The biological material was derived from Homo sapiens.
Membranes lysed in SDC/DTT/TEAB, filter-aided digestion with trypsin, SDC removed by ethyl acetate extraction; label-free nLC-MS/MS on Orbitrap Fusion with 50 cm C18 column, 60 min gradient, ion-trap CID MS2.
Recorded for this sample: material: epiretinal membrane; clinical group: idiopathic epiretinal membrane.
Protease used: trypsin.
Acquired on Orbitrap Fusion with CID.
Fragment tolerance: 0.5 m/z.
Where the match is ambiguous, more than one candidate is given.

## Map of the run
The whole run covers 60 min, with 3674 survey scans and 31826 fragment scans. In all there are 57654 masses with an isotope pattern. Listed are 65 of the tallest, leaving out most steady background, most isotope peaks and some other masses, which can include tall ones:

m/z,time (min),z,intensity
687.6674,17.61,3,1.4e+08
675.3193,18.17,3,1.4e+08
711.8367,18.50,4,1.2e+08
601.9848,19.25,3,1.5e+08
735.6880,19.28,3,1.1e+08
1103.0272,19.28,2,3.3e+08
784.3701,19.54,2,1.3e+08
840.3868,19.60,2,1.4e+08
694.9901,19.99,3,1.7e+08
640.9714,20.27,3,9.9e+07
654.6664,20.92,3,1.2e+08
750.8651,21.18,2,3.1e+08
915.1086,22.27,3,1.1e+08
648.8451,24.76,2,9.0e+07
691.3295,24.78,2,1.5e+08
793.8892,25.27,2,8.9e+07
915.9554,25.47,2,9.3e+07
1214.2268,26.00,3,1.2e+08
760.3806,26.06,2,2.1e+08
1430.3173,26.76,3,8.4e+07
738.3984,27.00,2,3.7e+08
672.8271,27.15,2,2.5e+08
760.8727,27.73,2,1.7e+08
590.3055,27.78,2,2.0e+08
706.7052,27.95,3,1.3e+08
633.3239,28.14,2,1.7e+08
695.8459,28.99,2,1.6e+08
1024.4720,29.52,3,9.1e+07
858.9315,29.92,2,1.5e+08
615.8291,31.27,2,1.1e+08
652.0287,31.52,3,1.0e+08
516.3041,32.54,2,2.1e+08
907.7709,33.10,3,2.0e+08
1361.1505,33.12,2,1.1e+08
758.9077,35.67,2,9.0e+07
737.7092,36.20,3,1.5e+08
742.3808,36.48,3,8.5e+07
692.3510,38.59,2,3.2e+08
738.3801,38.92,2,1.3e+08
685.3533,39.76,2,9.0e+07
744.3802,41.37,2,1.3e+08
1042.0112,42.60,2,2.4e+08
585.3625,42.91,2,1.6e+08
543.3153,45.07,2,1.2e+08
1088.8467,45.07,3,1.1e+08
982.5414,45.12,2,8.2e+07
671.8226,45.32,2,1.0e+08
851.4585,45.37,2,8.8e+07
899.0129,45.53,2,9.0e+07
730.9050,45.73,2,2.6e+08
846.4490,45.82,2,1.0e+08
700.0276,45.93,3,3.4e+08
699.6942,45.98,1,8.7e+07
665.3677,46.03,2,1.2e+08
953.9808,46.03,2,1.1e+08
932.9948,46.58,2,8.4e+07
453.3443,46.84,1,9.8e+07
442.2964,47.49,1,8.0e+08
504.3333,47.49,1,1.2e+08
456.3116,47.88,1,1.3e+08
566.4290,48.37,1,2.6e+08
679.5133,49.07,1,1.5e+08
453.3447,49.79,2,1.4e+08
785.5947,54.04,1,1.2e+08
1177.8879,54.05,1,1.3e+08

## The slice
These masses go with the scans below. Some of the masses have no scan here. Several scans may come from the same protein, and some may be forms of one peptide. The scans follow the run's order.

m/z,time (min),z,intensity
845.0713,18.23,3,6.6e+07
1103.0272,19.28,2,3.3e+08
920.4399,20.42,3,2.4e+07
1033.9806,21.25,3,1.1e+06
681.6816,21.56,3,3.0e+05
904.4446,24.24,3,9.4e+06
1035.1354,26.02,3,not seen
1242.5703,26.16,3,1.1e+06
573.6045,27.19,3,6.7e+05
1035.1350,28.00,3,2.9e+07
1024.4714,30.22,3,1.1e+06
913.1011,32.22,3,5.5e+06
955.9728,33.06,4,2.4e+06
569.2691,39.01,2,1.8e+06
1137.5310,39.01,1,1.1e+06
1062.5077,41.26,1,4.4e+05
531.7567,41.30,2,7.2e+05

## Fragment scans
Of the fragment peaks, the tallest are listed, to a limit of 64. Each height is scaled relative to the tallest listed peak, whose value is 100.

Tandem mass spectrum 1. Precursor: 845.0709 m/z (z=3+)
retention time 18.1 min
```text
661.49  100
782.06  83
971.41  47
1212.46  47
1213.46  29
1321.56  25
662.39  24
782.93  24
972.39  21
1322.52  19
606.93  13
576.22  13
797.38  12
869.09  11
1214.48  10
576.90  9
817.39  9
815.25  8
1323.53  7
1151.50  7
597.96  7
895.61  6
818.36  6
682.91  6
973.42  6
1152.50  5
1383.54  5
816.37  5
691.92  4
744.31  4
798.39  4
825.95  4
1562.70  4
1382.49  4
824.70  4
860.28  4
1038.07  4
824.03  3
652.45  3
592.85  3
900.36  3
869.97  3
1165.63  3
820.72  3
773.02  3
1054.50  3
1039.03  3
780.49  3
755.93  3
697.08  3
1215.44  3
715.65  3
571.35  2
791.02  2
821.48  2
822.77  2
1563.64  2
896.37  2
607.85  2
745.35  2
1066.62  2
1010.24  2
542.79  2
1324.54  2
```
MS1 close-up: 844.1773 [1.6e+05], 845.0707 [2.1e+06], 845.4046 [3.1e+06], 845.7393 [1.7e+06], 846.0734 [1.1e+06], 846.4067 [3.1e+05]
Peak labels:
- 797.38: y9
- 1054.50: y12
- 1151.50: y13
- 576.22: y13^2
- 1321.56: y15
- 661.49: y15^2
- 1562.70: y18
- 782.06: y18^2
- 817.39: y19^2
- 895.61: y21^2
- 744.31: b8
- 900.36: b10
- 971.41: b11
- 542.79: b12^2
- 571.35: b13^2
- 1212.46: b14
- 606.93: b14^2
- 1382.49: b16
- 691.92: b16^2
- 869.09: b20^2
- 1038.07: b24^2
- 1165.63: b27^2
- 815.25: a9
- 745.35: b8 isotope
- 798.39: y9 isotope
- 972.39: b11 isotope
- 1152.50: y13 isotope
- 1213.46: b14 isotope
- 1322.52: y15 isotope
- 1563.64: y18 isotope
Suggested sequence: GDRGETGAVGAP[Oxidation]GAP[Oxidation]GPP[Oxidation]GSP[Oxidation]GPAGPTGK
Probability correct: 35%

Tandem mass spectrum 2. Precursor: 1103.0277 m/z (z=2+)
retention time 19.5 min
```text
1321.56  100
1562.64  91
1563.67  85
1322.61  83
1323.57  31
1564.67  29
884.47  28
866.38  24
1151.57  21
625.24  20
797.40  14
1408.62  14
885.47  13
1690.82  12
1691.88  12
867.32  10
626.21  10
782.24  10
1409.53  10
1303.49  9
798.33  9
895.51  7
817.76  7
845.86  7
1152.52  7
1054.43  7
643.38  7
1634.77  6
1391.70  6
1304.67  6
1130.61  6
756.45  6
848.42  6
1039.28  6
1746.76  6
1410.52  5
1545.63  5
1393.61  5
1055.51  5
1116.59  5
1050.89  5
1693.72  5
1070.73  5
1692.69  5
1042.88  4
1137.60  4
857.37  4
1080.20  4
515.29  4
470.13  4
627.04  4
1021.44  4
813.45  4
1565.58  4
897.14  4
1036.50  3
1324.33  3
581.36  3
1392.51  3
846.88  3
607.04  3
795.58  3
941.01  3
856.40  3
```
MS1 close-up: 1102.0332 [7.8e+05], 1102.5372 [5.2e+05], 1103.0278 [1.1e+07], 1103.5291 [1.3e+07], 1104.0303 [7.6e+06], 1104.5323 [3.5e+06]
Peak labels:
- 797.40: y9
- 1562.64: y18
- 782.24: y18^2
- 1690.82: y20
- 845.86: y20^2
- 895.51: y21^2
- 515.29: b6
- 643.38: b8
- 756.45: b9
- 813.45: b10
- 1408.62: b17
- 1746.76: b21
- 1545.63: y18-NH3
- 625.24: b8-H2O
- 1303.49: b16-H2O
- 856.40: a11
- 866.38: b11-H2O or y10-H2O
- 884.47: y10 or b11
- 1151.57: y13 or b14
- 1321.56: y15 or b16
- 626.21: b8-H2O isotope
- 798.33: y9 isotope
- 1409.53: b17 isotope
- 1563.67: y18 isotope
- 1691.88: y20 isotope
Suggested sequence: GETGAVGAP[Oxidation]GAP[Oxidation]GPP[Oxidation]GSP[Oxidation]GPAGPTGK
Probability correct: 55%
Lower-ranked matches: GETGAVGAP[Oxidation]GAP[Oxidation]GP[Oxidation]PGSP[Oxidation]GPAGPTGK (prob. 15%)
The site of the modification is ambiguous.

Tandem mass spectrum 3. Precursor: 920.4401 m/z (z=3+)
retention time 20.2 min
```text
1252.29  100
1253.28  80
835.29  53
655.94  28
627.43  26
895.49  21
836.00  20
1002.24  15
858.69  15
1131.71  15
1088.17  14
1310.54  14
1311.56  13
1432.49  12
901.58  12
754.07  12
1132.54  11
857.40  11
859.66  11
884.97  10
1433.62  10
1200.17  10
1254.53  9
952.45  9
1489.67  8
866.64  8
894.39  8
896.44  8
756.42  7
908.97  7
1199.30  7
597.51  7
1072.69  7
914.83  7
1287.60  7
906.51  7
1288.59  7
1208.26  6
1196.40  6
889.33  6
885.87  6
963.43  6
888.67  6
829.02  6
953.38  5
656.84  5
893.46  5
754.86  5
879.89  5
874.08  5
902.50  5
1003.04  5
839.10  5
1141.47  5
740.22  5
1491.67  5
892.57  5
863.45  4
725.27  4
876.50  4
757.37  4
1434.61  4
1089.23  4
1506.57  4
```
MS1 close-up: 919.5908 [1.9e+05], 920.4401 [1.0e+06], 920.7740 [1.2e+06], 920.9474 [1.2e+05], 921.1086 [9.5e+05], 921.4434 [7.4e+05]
Peak labels:
- 756.42: y8
- 857.40: y9
- 627.43: y13^2
- 1310.54: y14
- 655.94: y14^2
- 1088.17: y23^2
- 1131.71: y24^2
- 1252.29: y27^2
- 835.29: y27^3
- 1287.60: y28^2
- 725.27: b16^2
- 1506.57: b17
- 754.07: b17^2
- 866.64: b19^2
- 1208.26: b27^2
- 740.22: b9-NH3
- 858.69: y28^3 or b19-NH3^2
- 895.49: b20^2 or y19^2
- 1002.24: y21^2 or b22^2
- 1311.56: y14 isotope
Suggested sequence: QGAP[Oxidation]GASGDRGPP[Oxidation]GP[Oxidation]VGP[Oxidation]P[Oxidation]GLTGPAGEP[Oxidation]GR
Probability correct: 40%
Lower-ranked matches: QGAP[Oxidation]GASGDRGP[Oxidation]P[Oxidation]GPVGP[Oxidation]P[Oxidation]GLTGPAGEP[Oxidation]GR (prob. 25%)
The site of the modification is ambiguous.

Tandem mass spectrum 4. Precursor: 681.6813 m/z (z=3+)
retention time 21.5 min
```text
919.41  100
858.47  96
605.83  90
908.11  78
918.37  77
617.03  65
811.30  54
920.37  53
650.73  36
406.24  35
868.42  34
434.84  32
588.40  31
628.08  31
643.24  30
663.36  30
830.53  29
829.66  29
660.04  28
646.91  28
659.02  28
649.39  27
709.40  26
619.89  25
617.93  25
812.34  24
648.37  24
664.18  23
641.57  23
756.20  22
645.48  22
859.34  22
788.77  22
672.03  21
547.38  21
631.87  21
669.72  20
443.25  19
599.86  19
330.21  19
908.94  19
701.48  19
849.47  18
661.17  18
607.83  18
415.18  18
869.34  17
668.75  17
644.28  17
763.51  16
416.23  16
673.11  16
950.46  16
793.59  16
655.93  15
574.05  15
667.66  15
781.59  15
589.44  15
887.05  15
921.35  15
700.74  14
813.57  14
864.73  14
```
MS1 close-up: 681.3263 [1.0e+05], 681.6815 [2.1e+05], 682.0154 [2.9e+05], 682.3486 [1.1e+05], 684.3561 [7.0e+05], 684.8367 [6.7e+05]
Peak labels:
- 643.24: y6
- 811.30: y8
- 406.24: y8^2
- 868.42: y9
- 434.84: y9^2
- 547.38: y11^2
- 781.59: y16^2
- 858.47: y18^2
- 908.11: y19^2
- 605.83: y19^3
- 950.46: b10
- 588.40: b12^2
- 617.03: b13^2
- 700.74: b15^2
- 812.34: y8 isotope
- 869.34: y9 isotope
Suggested sequence: DIVGPKGP[Oxidation]P[Oxidation]GPQGPAGEQGPR
Probability correct: 30%
Lower-ranked matches: DIVGP[Oxidation]KGPP[Oxidation]GPQGPAGEQGPR (prob. 10%)
The site of the modification is ambiguous.

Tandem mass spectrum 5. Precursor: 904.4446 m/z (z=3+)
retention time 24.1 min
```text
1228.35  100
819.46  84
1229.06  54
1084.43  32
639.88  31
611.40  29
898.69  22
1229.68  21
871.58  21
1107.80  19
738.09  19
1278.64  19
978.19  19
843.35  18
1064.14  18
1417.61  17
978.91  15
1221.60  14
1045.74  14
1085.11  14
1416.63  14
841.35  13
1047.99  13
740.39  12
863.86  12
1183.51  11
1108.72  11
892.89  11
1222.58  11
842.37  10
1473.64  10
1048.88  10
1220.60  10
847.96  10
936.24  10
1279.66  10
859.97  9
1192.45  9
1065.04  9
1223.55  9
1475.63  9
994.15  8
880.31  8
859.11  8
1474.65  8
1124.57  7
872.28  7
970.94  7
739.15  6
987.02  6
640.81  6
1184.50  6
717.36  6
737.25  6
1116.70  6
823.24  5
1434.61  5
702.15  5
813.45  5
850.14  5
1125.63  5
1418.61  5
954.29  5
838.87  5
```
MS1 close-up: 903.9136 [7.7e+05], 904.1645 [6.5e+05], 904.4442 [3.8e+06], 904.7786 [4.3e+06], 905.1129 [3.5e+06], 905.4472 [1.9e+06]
Peak labels:
- 740.39: y8
- 841.35: y9
- 954.29: y10
- 1124.57: y12
- 1221.60: y13
- 611.40: y13^2
- 1278.64: y14
- 639.88: y14^2
- 738.09: y16^2
- 871.58: y19^2
- 978.19: y21^2
- 1107.80: y24^2
- 1228.35: y27^2
- 819.46: y27^3
- 717.36: b16^2
- 936.24: b21^2
- 1192.45: b27^2
- 1220.60: b14-NH3
- 898.69: parent-H2O^3
- 1125.63: y12 isotope
- 1222.58: y13 isotope
- 1279.66: y14 isotope
Suggested sequence: QGAP[Oxidation]GASGDRGPP[Oxidation]GPVGPP[Oxidation]GLTGPAGEPGR
Probability correct: 35%

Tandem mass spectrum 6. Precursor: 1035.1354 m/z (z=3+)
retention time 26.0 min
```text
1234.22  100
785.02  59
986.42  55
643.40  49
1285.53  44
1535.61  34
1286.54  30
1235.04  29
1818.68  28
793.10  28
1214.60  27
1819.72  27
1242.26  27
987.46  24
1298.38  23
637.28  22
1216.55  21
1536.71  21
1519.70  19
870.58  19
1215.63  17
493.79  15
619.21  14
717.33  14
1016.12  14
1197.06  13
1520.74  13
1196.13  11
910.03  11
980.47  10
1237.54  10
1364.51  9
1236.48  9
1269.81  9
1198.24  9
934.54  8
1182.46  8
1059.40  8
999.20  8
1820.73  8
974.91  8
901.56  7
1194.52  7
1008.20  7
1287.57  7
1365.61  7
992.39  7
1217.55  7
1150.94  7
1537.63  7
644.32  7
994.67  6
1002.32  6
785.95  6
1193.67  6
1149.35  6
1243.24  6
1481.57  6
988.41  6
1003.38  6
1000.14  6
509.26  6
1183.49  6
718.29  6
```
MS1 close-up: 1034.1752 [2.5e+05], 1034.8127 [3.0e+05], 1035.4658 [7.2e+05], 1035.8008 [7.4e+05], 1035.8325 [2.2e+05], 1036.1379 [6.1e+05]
Peak labels:
- 717.33: y7
- 986.42: y10
- 493.79: y10^2
- 1285.53: y13
- 643.40: y13^2
- 785.02: y16^2
- 870.58: y18^2
- 934.54: y19^2
- 1008.20: y20^2
- 1234.22: y25^2
- 1269.81: y26^2
- 1298.38: y27^2
- 509.26: b6
- 637.28: b8
- 1236.48: b14
- 1364.51: b15
- 1535.61: b17
- 1818.68: b20
- 910.03: b20^2
- 1059.40: b23^2
- 1194.52: b26^2
- 1237.54: b27^2
- 619.21: b8-H2O
- 718.29: y7 isotope
- 987.46: y10 isotope
- 1286.54: y13 isotope
- 1365.61: b15 isotope
- 1536.71: b17 isotope
- 1819.72: b20 isotope
Suggested sequence: GP[Oxidation]P[Oxidation]GPAGAP[Oxidation]GPQGFQGNPGEP[Oxidation]GEP[Oxidation]GVSGPM[Oxidation]GPR
Probability correct: 10%
Lower-ranked matches: GPP[Oxidation]GP[Oxidation]AGAP[Oxidation]GPQGFQGNPGEP[Oxidation]GEP[Oxidation]GVSGPM[Oxidation]GPR (prob. 10%); GP[Oxidation]P[Oxidation]GPAGAP[Oxidation]GPQGFQGNPGEP[Oxidation]GEP[Oxidation]GVSGP[Oxidation]MGPR (prob. 10%); GP[Oxidation]P[Oxidation]GPAGAP[Oxidation]GPQGFQGNPGEP[Oxidation]GEP[Oxidation]GVSGPMGP[Oxidation]R (prob. 10%)
The site of the modification is ambiguous.

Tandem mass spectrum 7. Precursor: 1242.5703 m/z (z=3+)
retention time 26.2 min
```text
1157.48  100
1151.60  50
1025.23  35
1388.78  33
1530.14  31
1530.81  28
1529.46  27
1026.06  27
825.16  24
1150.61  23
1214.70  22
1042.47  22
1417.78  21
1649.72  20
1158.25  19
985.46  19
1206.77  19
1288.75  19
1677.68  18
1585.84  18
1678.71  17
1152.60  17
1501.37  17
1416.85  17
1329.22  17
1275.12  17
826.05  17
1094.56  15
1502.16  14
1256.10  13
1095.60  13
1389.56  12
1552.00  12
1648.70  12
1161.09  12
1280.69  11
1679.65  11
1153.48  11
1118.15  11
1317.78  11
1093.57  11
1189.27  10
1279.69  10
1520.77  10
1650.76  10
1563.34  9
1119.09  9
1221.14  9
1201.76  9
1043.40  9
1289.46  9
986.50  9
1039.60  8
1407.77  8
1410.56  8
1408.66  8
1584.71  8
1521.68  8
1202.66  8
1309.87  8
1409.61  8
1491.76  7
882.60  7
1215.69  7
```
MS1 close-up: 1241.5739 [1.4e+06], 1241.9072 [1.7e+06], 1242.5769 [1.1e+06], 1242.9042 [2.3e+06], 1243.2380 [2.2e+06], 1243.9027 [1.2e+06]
Peak labels:
- 1093.57: y11
- 1150.61: y12
- 1279.69: y13
- 1407.77: y15
- 1025.23: y22^2
- 1118.15: y24^2
- 1275.12: y27^2
- 1529.46: y33^2
- 1491.76: b16
- 1677.68: b18
- 1039.60: b22^2
- 1288.75: b28^2
- 1563.34: b34^2
- 1530.81: b17-H2O
- 1648.70: y18 or b36^2
- 1649.72: y35^2 or a18
- 1678.71: b18 isotope
Suggested sequence: AGEP[Oxidation]GLQGP[Oxidation]AGPP[Oxidation]GEKGEP[Oxidation]GDDGPSGAEGPP[Oxidation]GPQGLAGQR
Probability correct: 20%
Lower-ranked matches: AGEP[Oxidation]GLQGPAGP[Oxidation]P[Oxidation]GEKGEP[Oxidation]GDDGPSGAEGPP[Oxidation]GPQGLAGQR (prob. 10%)
The site of the modification is ambiguous.

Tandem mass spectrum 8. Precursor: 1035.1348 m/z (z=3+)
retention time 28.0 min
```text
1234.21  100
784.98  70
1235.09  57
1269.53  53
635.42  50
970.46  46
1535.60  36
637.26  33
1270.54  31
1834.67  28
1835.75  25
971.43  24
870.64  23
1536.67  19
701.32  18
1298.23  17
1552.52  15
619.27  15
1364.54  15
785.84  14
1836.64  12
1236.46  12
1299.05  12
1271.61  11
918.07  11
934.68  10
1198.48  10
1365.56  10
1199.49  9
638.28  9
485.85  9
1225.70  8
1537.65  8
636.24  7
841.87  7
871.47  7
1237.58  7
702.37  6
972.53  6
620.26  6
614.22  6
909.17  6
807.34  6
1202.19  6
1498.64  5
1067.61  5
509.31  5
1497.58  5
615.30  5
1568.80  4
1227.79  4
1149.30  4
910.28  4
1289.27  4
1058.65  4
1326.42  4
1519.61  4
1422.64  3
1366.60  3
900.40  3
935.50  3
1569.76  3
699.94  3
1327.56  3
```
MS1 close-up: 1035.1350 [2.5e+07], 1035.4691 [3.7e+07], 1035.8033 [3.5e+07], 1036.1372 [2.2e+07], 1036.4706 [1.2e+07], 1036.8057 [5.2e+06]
Peak labels:
- 614.22: y6
- 701.32: y7
- 970.46: y10
- 485.85: y10^2
- 1269.53: y13
- 635.42: y13^2
- 699.94: y14^2
- 784.98: y16^2
- 841.87: y17^2
- 870.64: y18^2
- 934.68: y19^2
- 1234.21: y25^2
- 1298.23: y27^2
- 509.31: b6
- 637.26: b8
- 807.34: b10
- 1236.46: b14
- 1364.54: b15
- 1535.60: b17
- 1834.67: b20
- 918.07: b20^2
- 1067.61: b23^2
- 1202.19: b26^2
- 619.27: b8-H2O
- 620.26: b8-H2O isotope
- 638.28: b8 isotope
- 971.43: y10 isotope
- 1237.58: b14 isotope
- 1270.54: y13 isotope
- 1365.56: b15 isotope
- 1536.67: b17 isotope
- 1835.75: b20 isotope
Suggested sequence: GP[Oxidation]P[Oxidation]GPAGAP[Oxidation]GPQGFQGNP[Oxidation]GEP[Oxidation]GEP[Oxidation]GVSGPMGPR
Probability correct: 20%
Lower-ranked matches: GPP[Oxidation]GP[Oxidation]AGAP[Oxidation]GPQGFQGNP[Oxidation]GEP[Oxidation]GEP[Oxidation]GVSGPMGPR (prob. 20%)
The site of the modification is ambiguous.

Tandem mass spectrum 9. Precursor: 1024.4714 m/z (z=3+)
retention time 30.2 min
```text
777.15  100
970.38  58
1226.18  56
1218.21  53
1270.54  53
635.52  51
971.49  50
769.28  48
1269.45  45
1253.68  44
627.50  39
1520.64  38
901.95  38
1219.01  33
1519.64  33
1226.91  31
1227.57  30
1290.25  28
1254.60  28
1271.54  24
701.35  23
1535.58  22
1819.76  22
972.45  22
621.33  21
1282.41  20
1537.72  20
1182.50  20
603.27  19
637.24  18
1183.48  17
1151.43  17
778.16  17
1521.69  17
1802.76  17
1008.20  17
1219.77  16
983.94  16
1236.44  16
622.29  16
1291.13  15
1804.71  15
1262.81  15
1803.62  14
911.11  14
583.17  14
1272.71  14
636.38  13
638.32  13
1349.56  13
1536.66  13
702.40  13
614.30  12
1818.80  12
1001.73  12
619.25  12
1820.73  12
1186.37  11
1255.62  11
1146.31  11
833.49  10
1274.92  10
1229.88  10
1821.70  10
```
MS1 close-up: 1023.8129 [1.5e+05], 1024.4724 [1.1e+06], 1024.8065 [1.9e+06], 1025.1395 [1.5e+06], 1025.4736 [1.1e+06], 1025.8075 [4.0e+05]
Peak labels:
- 614.30: y6
- 701.35: y7
- 970.38: y10
- 1269.45: y13
- 635.52: y13^2
- 777.15: y16^2
- 1218.21: y25^2
- 1253.68: y26^2
- 1282.41: y27^2
- 637.24: b8
- 1519.64: b17
- 1802.76: b20
- 901.95: b20^2
- 1186.37: b26^2
- 1229.88: b27^2
- 619.25: b8-H2O
- 702.40: y7 isotope
- 1520.64: b17 isotope
- 1803.62: b20 isotope
Suggested sequence: GP[Oxidation]P[Oxidation]GPAGAPGPQGFQGNPGEP[Oxidation]GEP[Oxidation]GVSGPMGPR
Probability correct: 15%
Lower-ranked matches: GPP[Oxidation]GPAGAPGP[Oxidation]QGFQGNPGEP[Oxidation]GEP[Oxidation]GVSGPMGPR (prob. 10%); GP[Oxidation]PGPAGAP[Oxidation]GPQGFQGNPGEP[Oxidation]GEP[Oxidation]GVSGPMGPR (prob. 10%)
The site of the modification is ambiguous.

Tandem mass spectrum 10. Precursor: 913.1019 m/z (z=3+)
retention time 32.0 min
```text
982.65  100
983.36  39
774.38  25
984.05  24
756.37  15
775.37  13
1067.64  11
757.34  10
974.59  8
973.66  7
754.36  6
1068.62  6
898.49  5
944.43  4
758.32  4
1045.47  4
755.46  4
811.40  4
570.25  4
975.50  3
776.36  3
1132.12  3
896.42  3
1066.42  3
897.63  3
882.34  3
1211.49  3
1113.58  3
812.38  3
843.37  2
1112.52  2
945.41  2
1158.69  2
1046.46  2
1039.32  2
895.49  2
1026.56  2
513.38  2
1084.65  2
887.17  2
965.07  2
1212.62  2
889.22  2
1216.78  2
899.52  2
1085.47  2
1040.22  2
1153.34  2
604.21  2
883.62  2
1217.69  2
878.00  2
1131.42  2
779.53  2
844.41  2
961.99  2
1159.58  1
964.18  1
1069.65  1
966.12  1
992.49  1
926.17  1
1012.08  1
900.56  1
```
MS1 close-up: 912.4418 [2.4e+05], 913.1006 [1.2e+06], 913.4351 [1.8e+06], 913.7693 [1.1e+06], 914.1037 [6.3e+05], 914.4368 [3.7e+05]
Peak labels:
- 513.38: y5
- 570.25: y6
- 754.36: y8
- 811.40: y9
- 898.49: y10
- 1026.56: y12
- 982.65: y22^2
- 1067.64: y24^2
- 774.38: b8
- 944.43: b10
- 1084.65: b24^2
- 983.36: b22-H2O^2
- 755.46: y8 isotope
- 775.37: b8 isotope
- 812.38: y9 isotope
- 899.52: y10 isotope
- 945.41: b10 isotope
Suggested sequence: GFTGLQGLP[Oxidation]GP[Oxidation]P[Oxidation]GPSGDQGASGP[Oxidation]AGPSGPR
Probability correct: 20%
Lower-ranked matches: GFTGLQGLP[Oxidation]GPP[Oxidation]GP[Oxidation]SGDQGASGP[Oxidation]AGPSGPR (prob. 15%)
The site of the modification is ambiguous.

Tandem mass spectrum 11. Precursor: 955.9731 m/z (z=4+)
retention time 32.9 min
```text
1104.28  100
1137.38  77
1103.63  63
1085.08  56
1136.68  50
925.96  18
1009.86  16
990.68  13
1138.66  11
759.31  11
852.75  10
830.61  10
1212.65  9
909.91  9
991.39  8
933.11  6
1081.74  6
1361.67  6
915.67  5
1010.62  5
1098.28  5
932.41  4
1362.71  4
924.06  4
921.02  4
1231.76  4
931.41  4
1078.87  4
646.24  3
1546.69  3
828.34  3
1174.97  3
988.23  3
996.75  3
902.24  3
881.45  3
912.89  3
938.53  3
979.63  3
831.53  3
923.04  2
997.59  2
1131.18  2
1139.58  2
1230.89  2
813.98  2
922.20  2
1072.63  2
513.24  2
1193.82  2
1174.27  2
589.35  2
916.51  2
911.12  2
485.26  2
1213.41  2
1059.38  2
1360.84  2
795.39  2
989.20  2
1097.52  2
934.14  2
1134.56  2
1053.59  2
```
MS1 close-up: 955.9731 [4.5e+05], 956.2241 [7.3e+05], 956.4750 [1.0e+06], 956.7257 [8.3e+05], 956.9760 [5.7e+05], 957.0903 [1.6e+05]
Peak labels:
- 589.35: y5
- 646.24: y6
- 931.41: y9
- 1361.67: y13
- 996.75: y19^2
- 759.31: y22^3
- 990.68: y29^3
- 1009.86: y30^3
- 1103.63: y33^3
- 1136.68: y34^3
- 1212.65: y37^3
- 513.24: b6
- 795.39: b9
- 1360.84: b15
- 915.67: b20^2
- 979.63: b21^2
- 830.61: b18^2 or y16^2
- 1362.71: y13 isotope
Suggested sequence: GEGGIVGPQGP[Oxidation]P[Oxidation]GPKGEP[Oxidation]GLQGFP[Oxidation]GKP[Oxidation]GFLGEVGPP[Oxidation]GM[Oxidation]R
Probability correct: 10%
Lower-ranked matches: GEGGIVGPQGPP[Oxidation]GP[Oxidation]KGEP[Oxidation]GLQGFP[Oxidation]GKP[Oxidation]GFLGEVGPP[Oxidation]GM[Oxidation]R (prob. 10%); GEGGIVGPQGP[Oxidation]P[Oxidation]GPKGEP[Oxidation]GLQGFP[Oxidation]GKP[Oxidation]GFLGEVGP[Oxidation]P[Oxidation]GMR (prob. 5%); GEGGIVGPQGPP[Oxidation]GP[Oxidation]KGEP[Oxidation]GLQGFP[Oxidation]GKP[Oxidation]GFLGEVGP[Oxidation]P[Oxidation]GMR (prob. 5%)
The site of the modification is ambiguous.

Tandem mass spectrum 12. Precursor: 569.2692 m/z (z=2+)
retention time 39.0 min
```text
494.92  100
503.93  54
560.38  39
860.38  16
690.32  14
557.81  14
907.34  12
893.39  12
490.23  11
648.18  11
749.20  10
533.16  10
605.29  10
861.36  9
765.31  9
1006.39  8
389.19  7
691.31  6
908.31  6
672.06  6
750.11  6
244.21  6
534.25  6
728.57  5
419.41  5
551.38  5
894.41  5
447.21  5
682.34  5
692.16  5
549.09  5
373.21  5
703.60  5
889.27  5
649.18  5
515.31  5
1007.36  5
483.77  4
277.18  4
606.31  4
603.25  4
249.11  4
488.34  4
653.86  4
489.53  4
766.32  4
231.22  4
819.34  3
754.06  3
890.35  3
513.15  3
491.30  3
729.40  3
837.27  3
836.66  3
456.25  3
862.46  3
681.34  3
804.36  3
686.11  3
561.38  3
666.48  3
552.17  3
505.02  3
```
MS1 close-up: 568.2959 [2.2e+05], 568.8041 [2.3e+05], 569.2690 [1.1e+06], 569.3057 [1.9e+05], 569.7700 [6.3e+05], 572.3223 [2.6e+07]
Peak labels:
- 231.22: y2
- 389.19: y4
- 490.23: y5
- 605.29: y6
- 765.31: y7
- 373.21: b3
- 533.16: b4
- 648.18: b5
- 749.20: b6
- 907.34: b8
- 1006.39: b9
- 889.27: b8-H2O
- 560.38: parent-H2O^2
- 491.30: y5 isotope
- 606.31: y6 isotope
- 649.18: b5 isotope
- 750.11: b6 isotope
- 766.32: y7 isotope
- 890.35: b8-H2O isotope
- 908.31: b8 isotope
- 1007.36: b9 isotope
Suggested sequence: IC[Carbamidomethyl]VC[Carbamidomethyl]DTGTVL
Probability correct: 99%

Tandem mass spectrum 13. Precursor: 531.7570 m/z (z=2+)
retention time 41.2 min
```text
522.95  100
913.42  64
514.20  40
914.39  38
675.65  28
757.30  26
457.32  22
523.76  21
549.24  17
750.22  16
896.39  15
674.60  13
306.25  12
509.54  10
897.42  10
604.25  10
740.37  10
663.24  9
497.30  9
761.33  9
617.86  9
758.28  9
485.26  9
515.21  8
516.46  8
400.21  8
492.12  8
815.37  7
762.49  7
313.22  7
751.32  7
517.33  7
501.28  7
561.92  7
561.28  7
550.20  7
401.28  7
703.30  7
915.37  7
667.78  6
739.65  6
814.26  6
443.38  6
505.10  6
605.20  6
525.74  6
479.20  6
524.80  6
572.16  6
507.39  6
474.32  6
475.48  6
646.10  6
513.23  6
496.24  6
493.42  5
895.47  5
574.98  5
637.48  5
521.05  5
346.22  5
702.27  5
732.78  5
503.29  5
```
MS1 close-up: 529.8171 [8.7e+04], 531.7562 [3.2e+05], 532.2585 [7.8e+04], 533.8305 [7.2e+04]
Peak labels:
- 492.12: y4
- 549.24: y5
- 663.24: y6
- 750.22: y7
- 313.22: b3
- 400.21: b4
- 514.20: b5
- 757.30: b7
- 814.26: b8
- 913.42: b9
- 496.24: b5-H2O
- 740.37: b7-NH3
- 895.47: b9-H2O
- 896.39: b9-NH3
- 522.95: parent-H2O^2
- 515.21: b5 isotope
- 550.20: y5 isotope
- 751.32: y7 isotope
- 758.28: b7 isotope
- 897.42: b9-NH3 isotope
- 914.39: b9 isotope
Suggested sequence: LAQSNGWGVM
Probability correct: 99%

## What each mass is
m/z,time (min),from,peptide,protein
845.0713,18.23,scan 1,GDRGETGAVGAP[Oxidation]GAP[Oxidation]GPP[Oxidation]GSP[Oxidation]GPAGPTGK (only a guess),"COL2A1, if the peptide is right"
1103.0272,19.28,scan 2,GETGAVGAP[Oxidation]GAP[Oxidation]GPP[Oxidation]GSP[Oxidation]GPAGPTGK (uncertain),"COL2A1, if the peptide is right"
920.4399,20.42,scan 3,QGAP[Oxidation]GASGDRGPP[Oxidation]GP[Oxidation]VGP[Oxidation]P[Oxidation]GLTGPAGEP[Oxidation]GR (only a guess),"COL2A1, if the peptide is right"
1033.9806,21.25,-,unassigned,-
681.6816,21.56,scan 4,DIVGPKGP[Oxidation]P[Oxidation]GPQGPAGEQGPR (only a guess),"COL2A1, if the peptide is right"
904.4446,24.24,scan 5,QGAP[Oxidation]GASGDRGPP[Oxidation]GPVGPP[Oxidation]GLTGPAGEPGR (only a guess),"COL2A1, if the peptide is right"
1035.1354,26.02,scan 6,GP[Oxidation]P[Oxidation]GPAGAP[Oxidation]GPQGFQGNPGEP[Oxidation]GEP[Oxidation]GVSGPM[Oxidation]GPR (only a guess),"COL2A1, if the peptide is right"
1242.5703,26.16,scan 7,AGEP[Oxidation]GLQGP[Oxidation]AGPP[Oxidation]GEKGEP[Oxidation]GDDGPSGAEGPP[Oxidation]GPQGLAGQR (only a guess),"COL2A1, if the peptide is right"
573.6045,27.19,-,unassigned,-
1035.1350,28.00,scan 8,GP[Oxidation]P[Oxidation]GPAGAP[Oxidation]GPQGFQGNP[Oxidation]GEP[Oxidation]GEP[Oxidation]GVSGPMGPR (only a guess),"COL2A1, if the peptide is right"
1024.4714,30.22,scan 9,GP[Oxidation]P[Oxidation]GPAGAPGPQGFQGNPGEP[Oxidation]GEP[Oxidation]GVSGPMGPR (only a guess),"COL2A1, if the peptide is right"
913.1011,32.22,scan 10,GFTGLQGLP[Oxidation]GP[Oxidation]P[Oxidation]GPSGDQGASGP[Oxidation]AGPSGPR (only a guess),"COL2A1, if the peptide is right"
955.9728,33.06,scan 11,GEGGIVGPQGP[Oxidation]P[Oxidation]GPKGEP[Oxidation]GLQGFP[Oxidation]GKP[Oxidation]GFLGEVGPP[Oxidation]GM[Oxidation]R (only a guess),"COL8A1, if the peptide is right"
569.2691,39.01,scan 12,IC[Carbamidomethyl]VC[Carbamidomethyl]DTGTVL,COL2A1
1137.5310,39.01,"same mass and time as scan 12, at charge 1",IC[Carbamidomethyl]VC[Carbamidomethyl]DTGTVL,COL2A1
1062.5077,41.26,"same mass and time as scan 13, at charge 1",LAQSNGWGVM,ENO3
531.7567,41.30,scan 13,LAQSNGWGVM,ENO3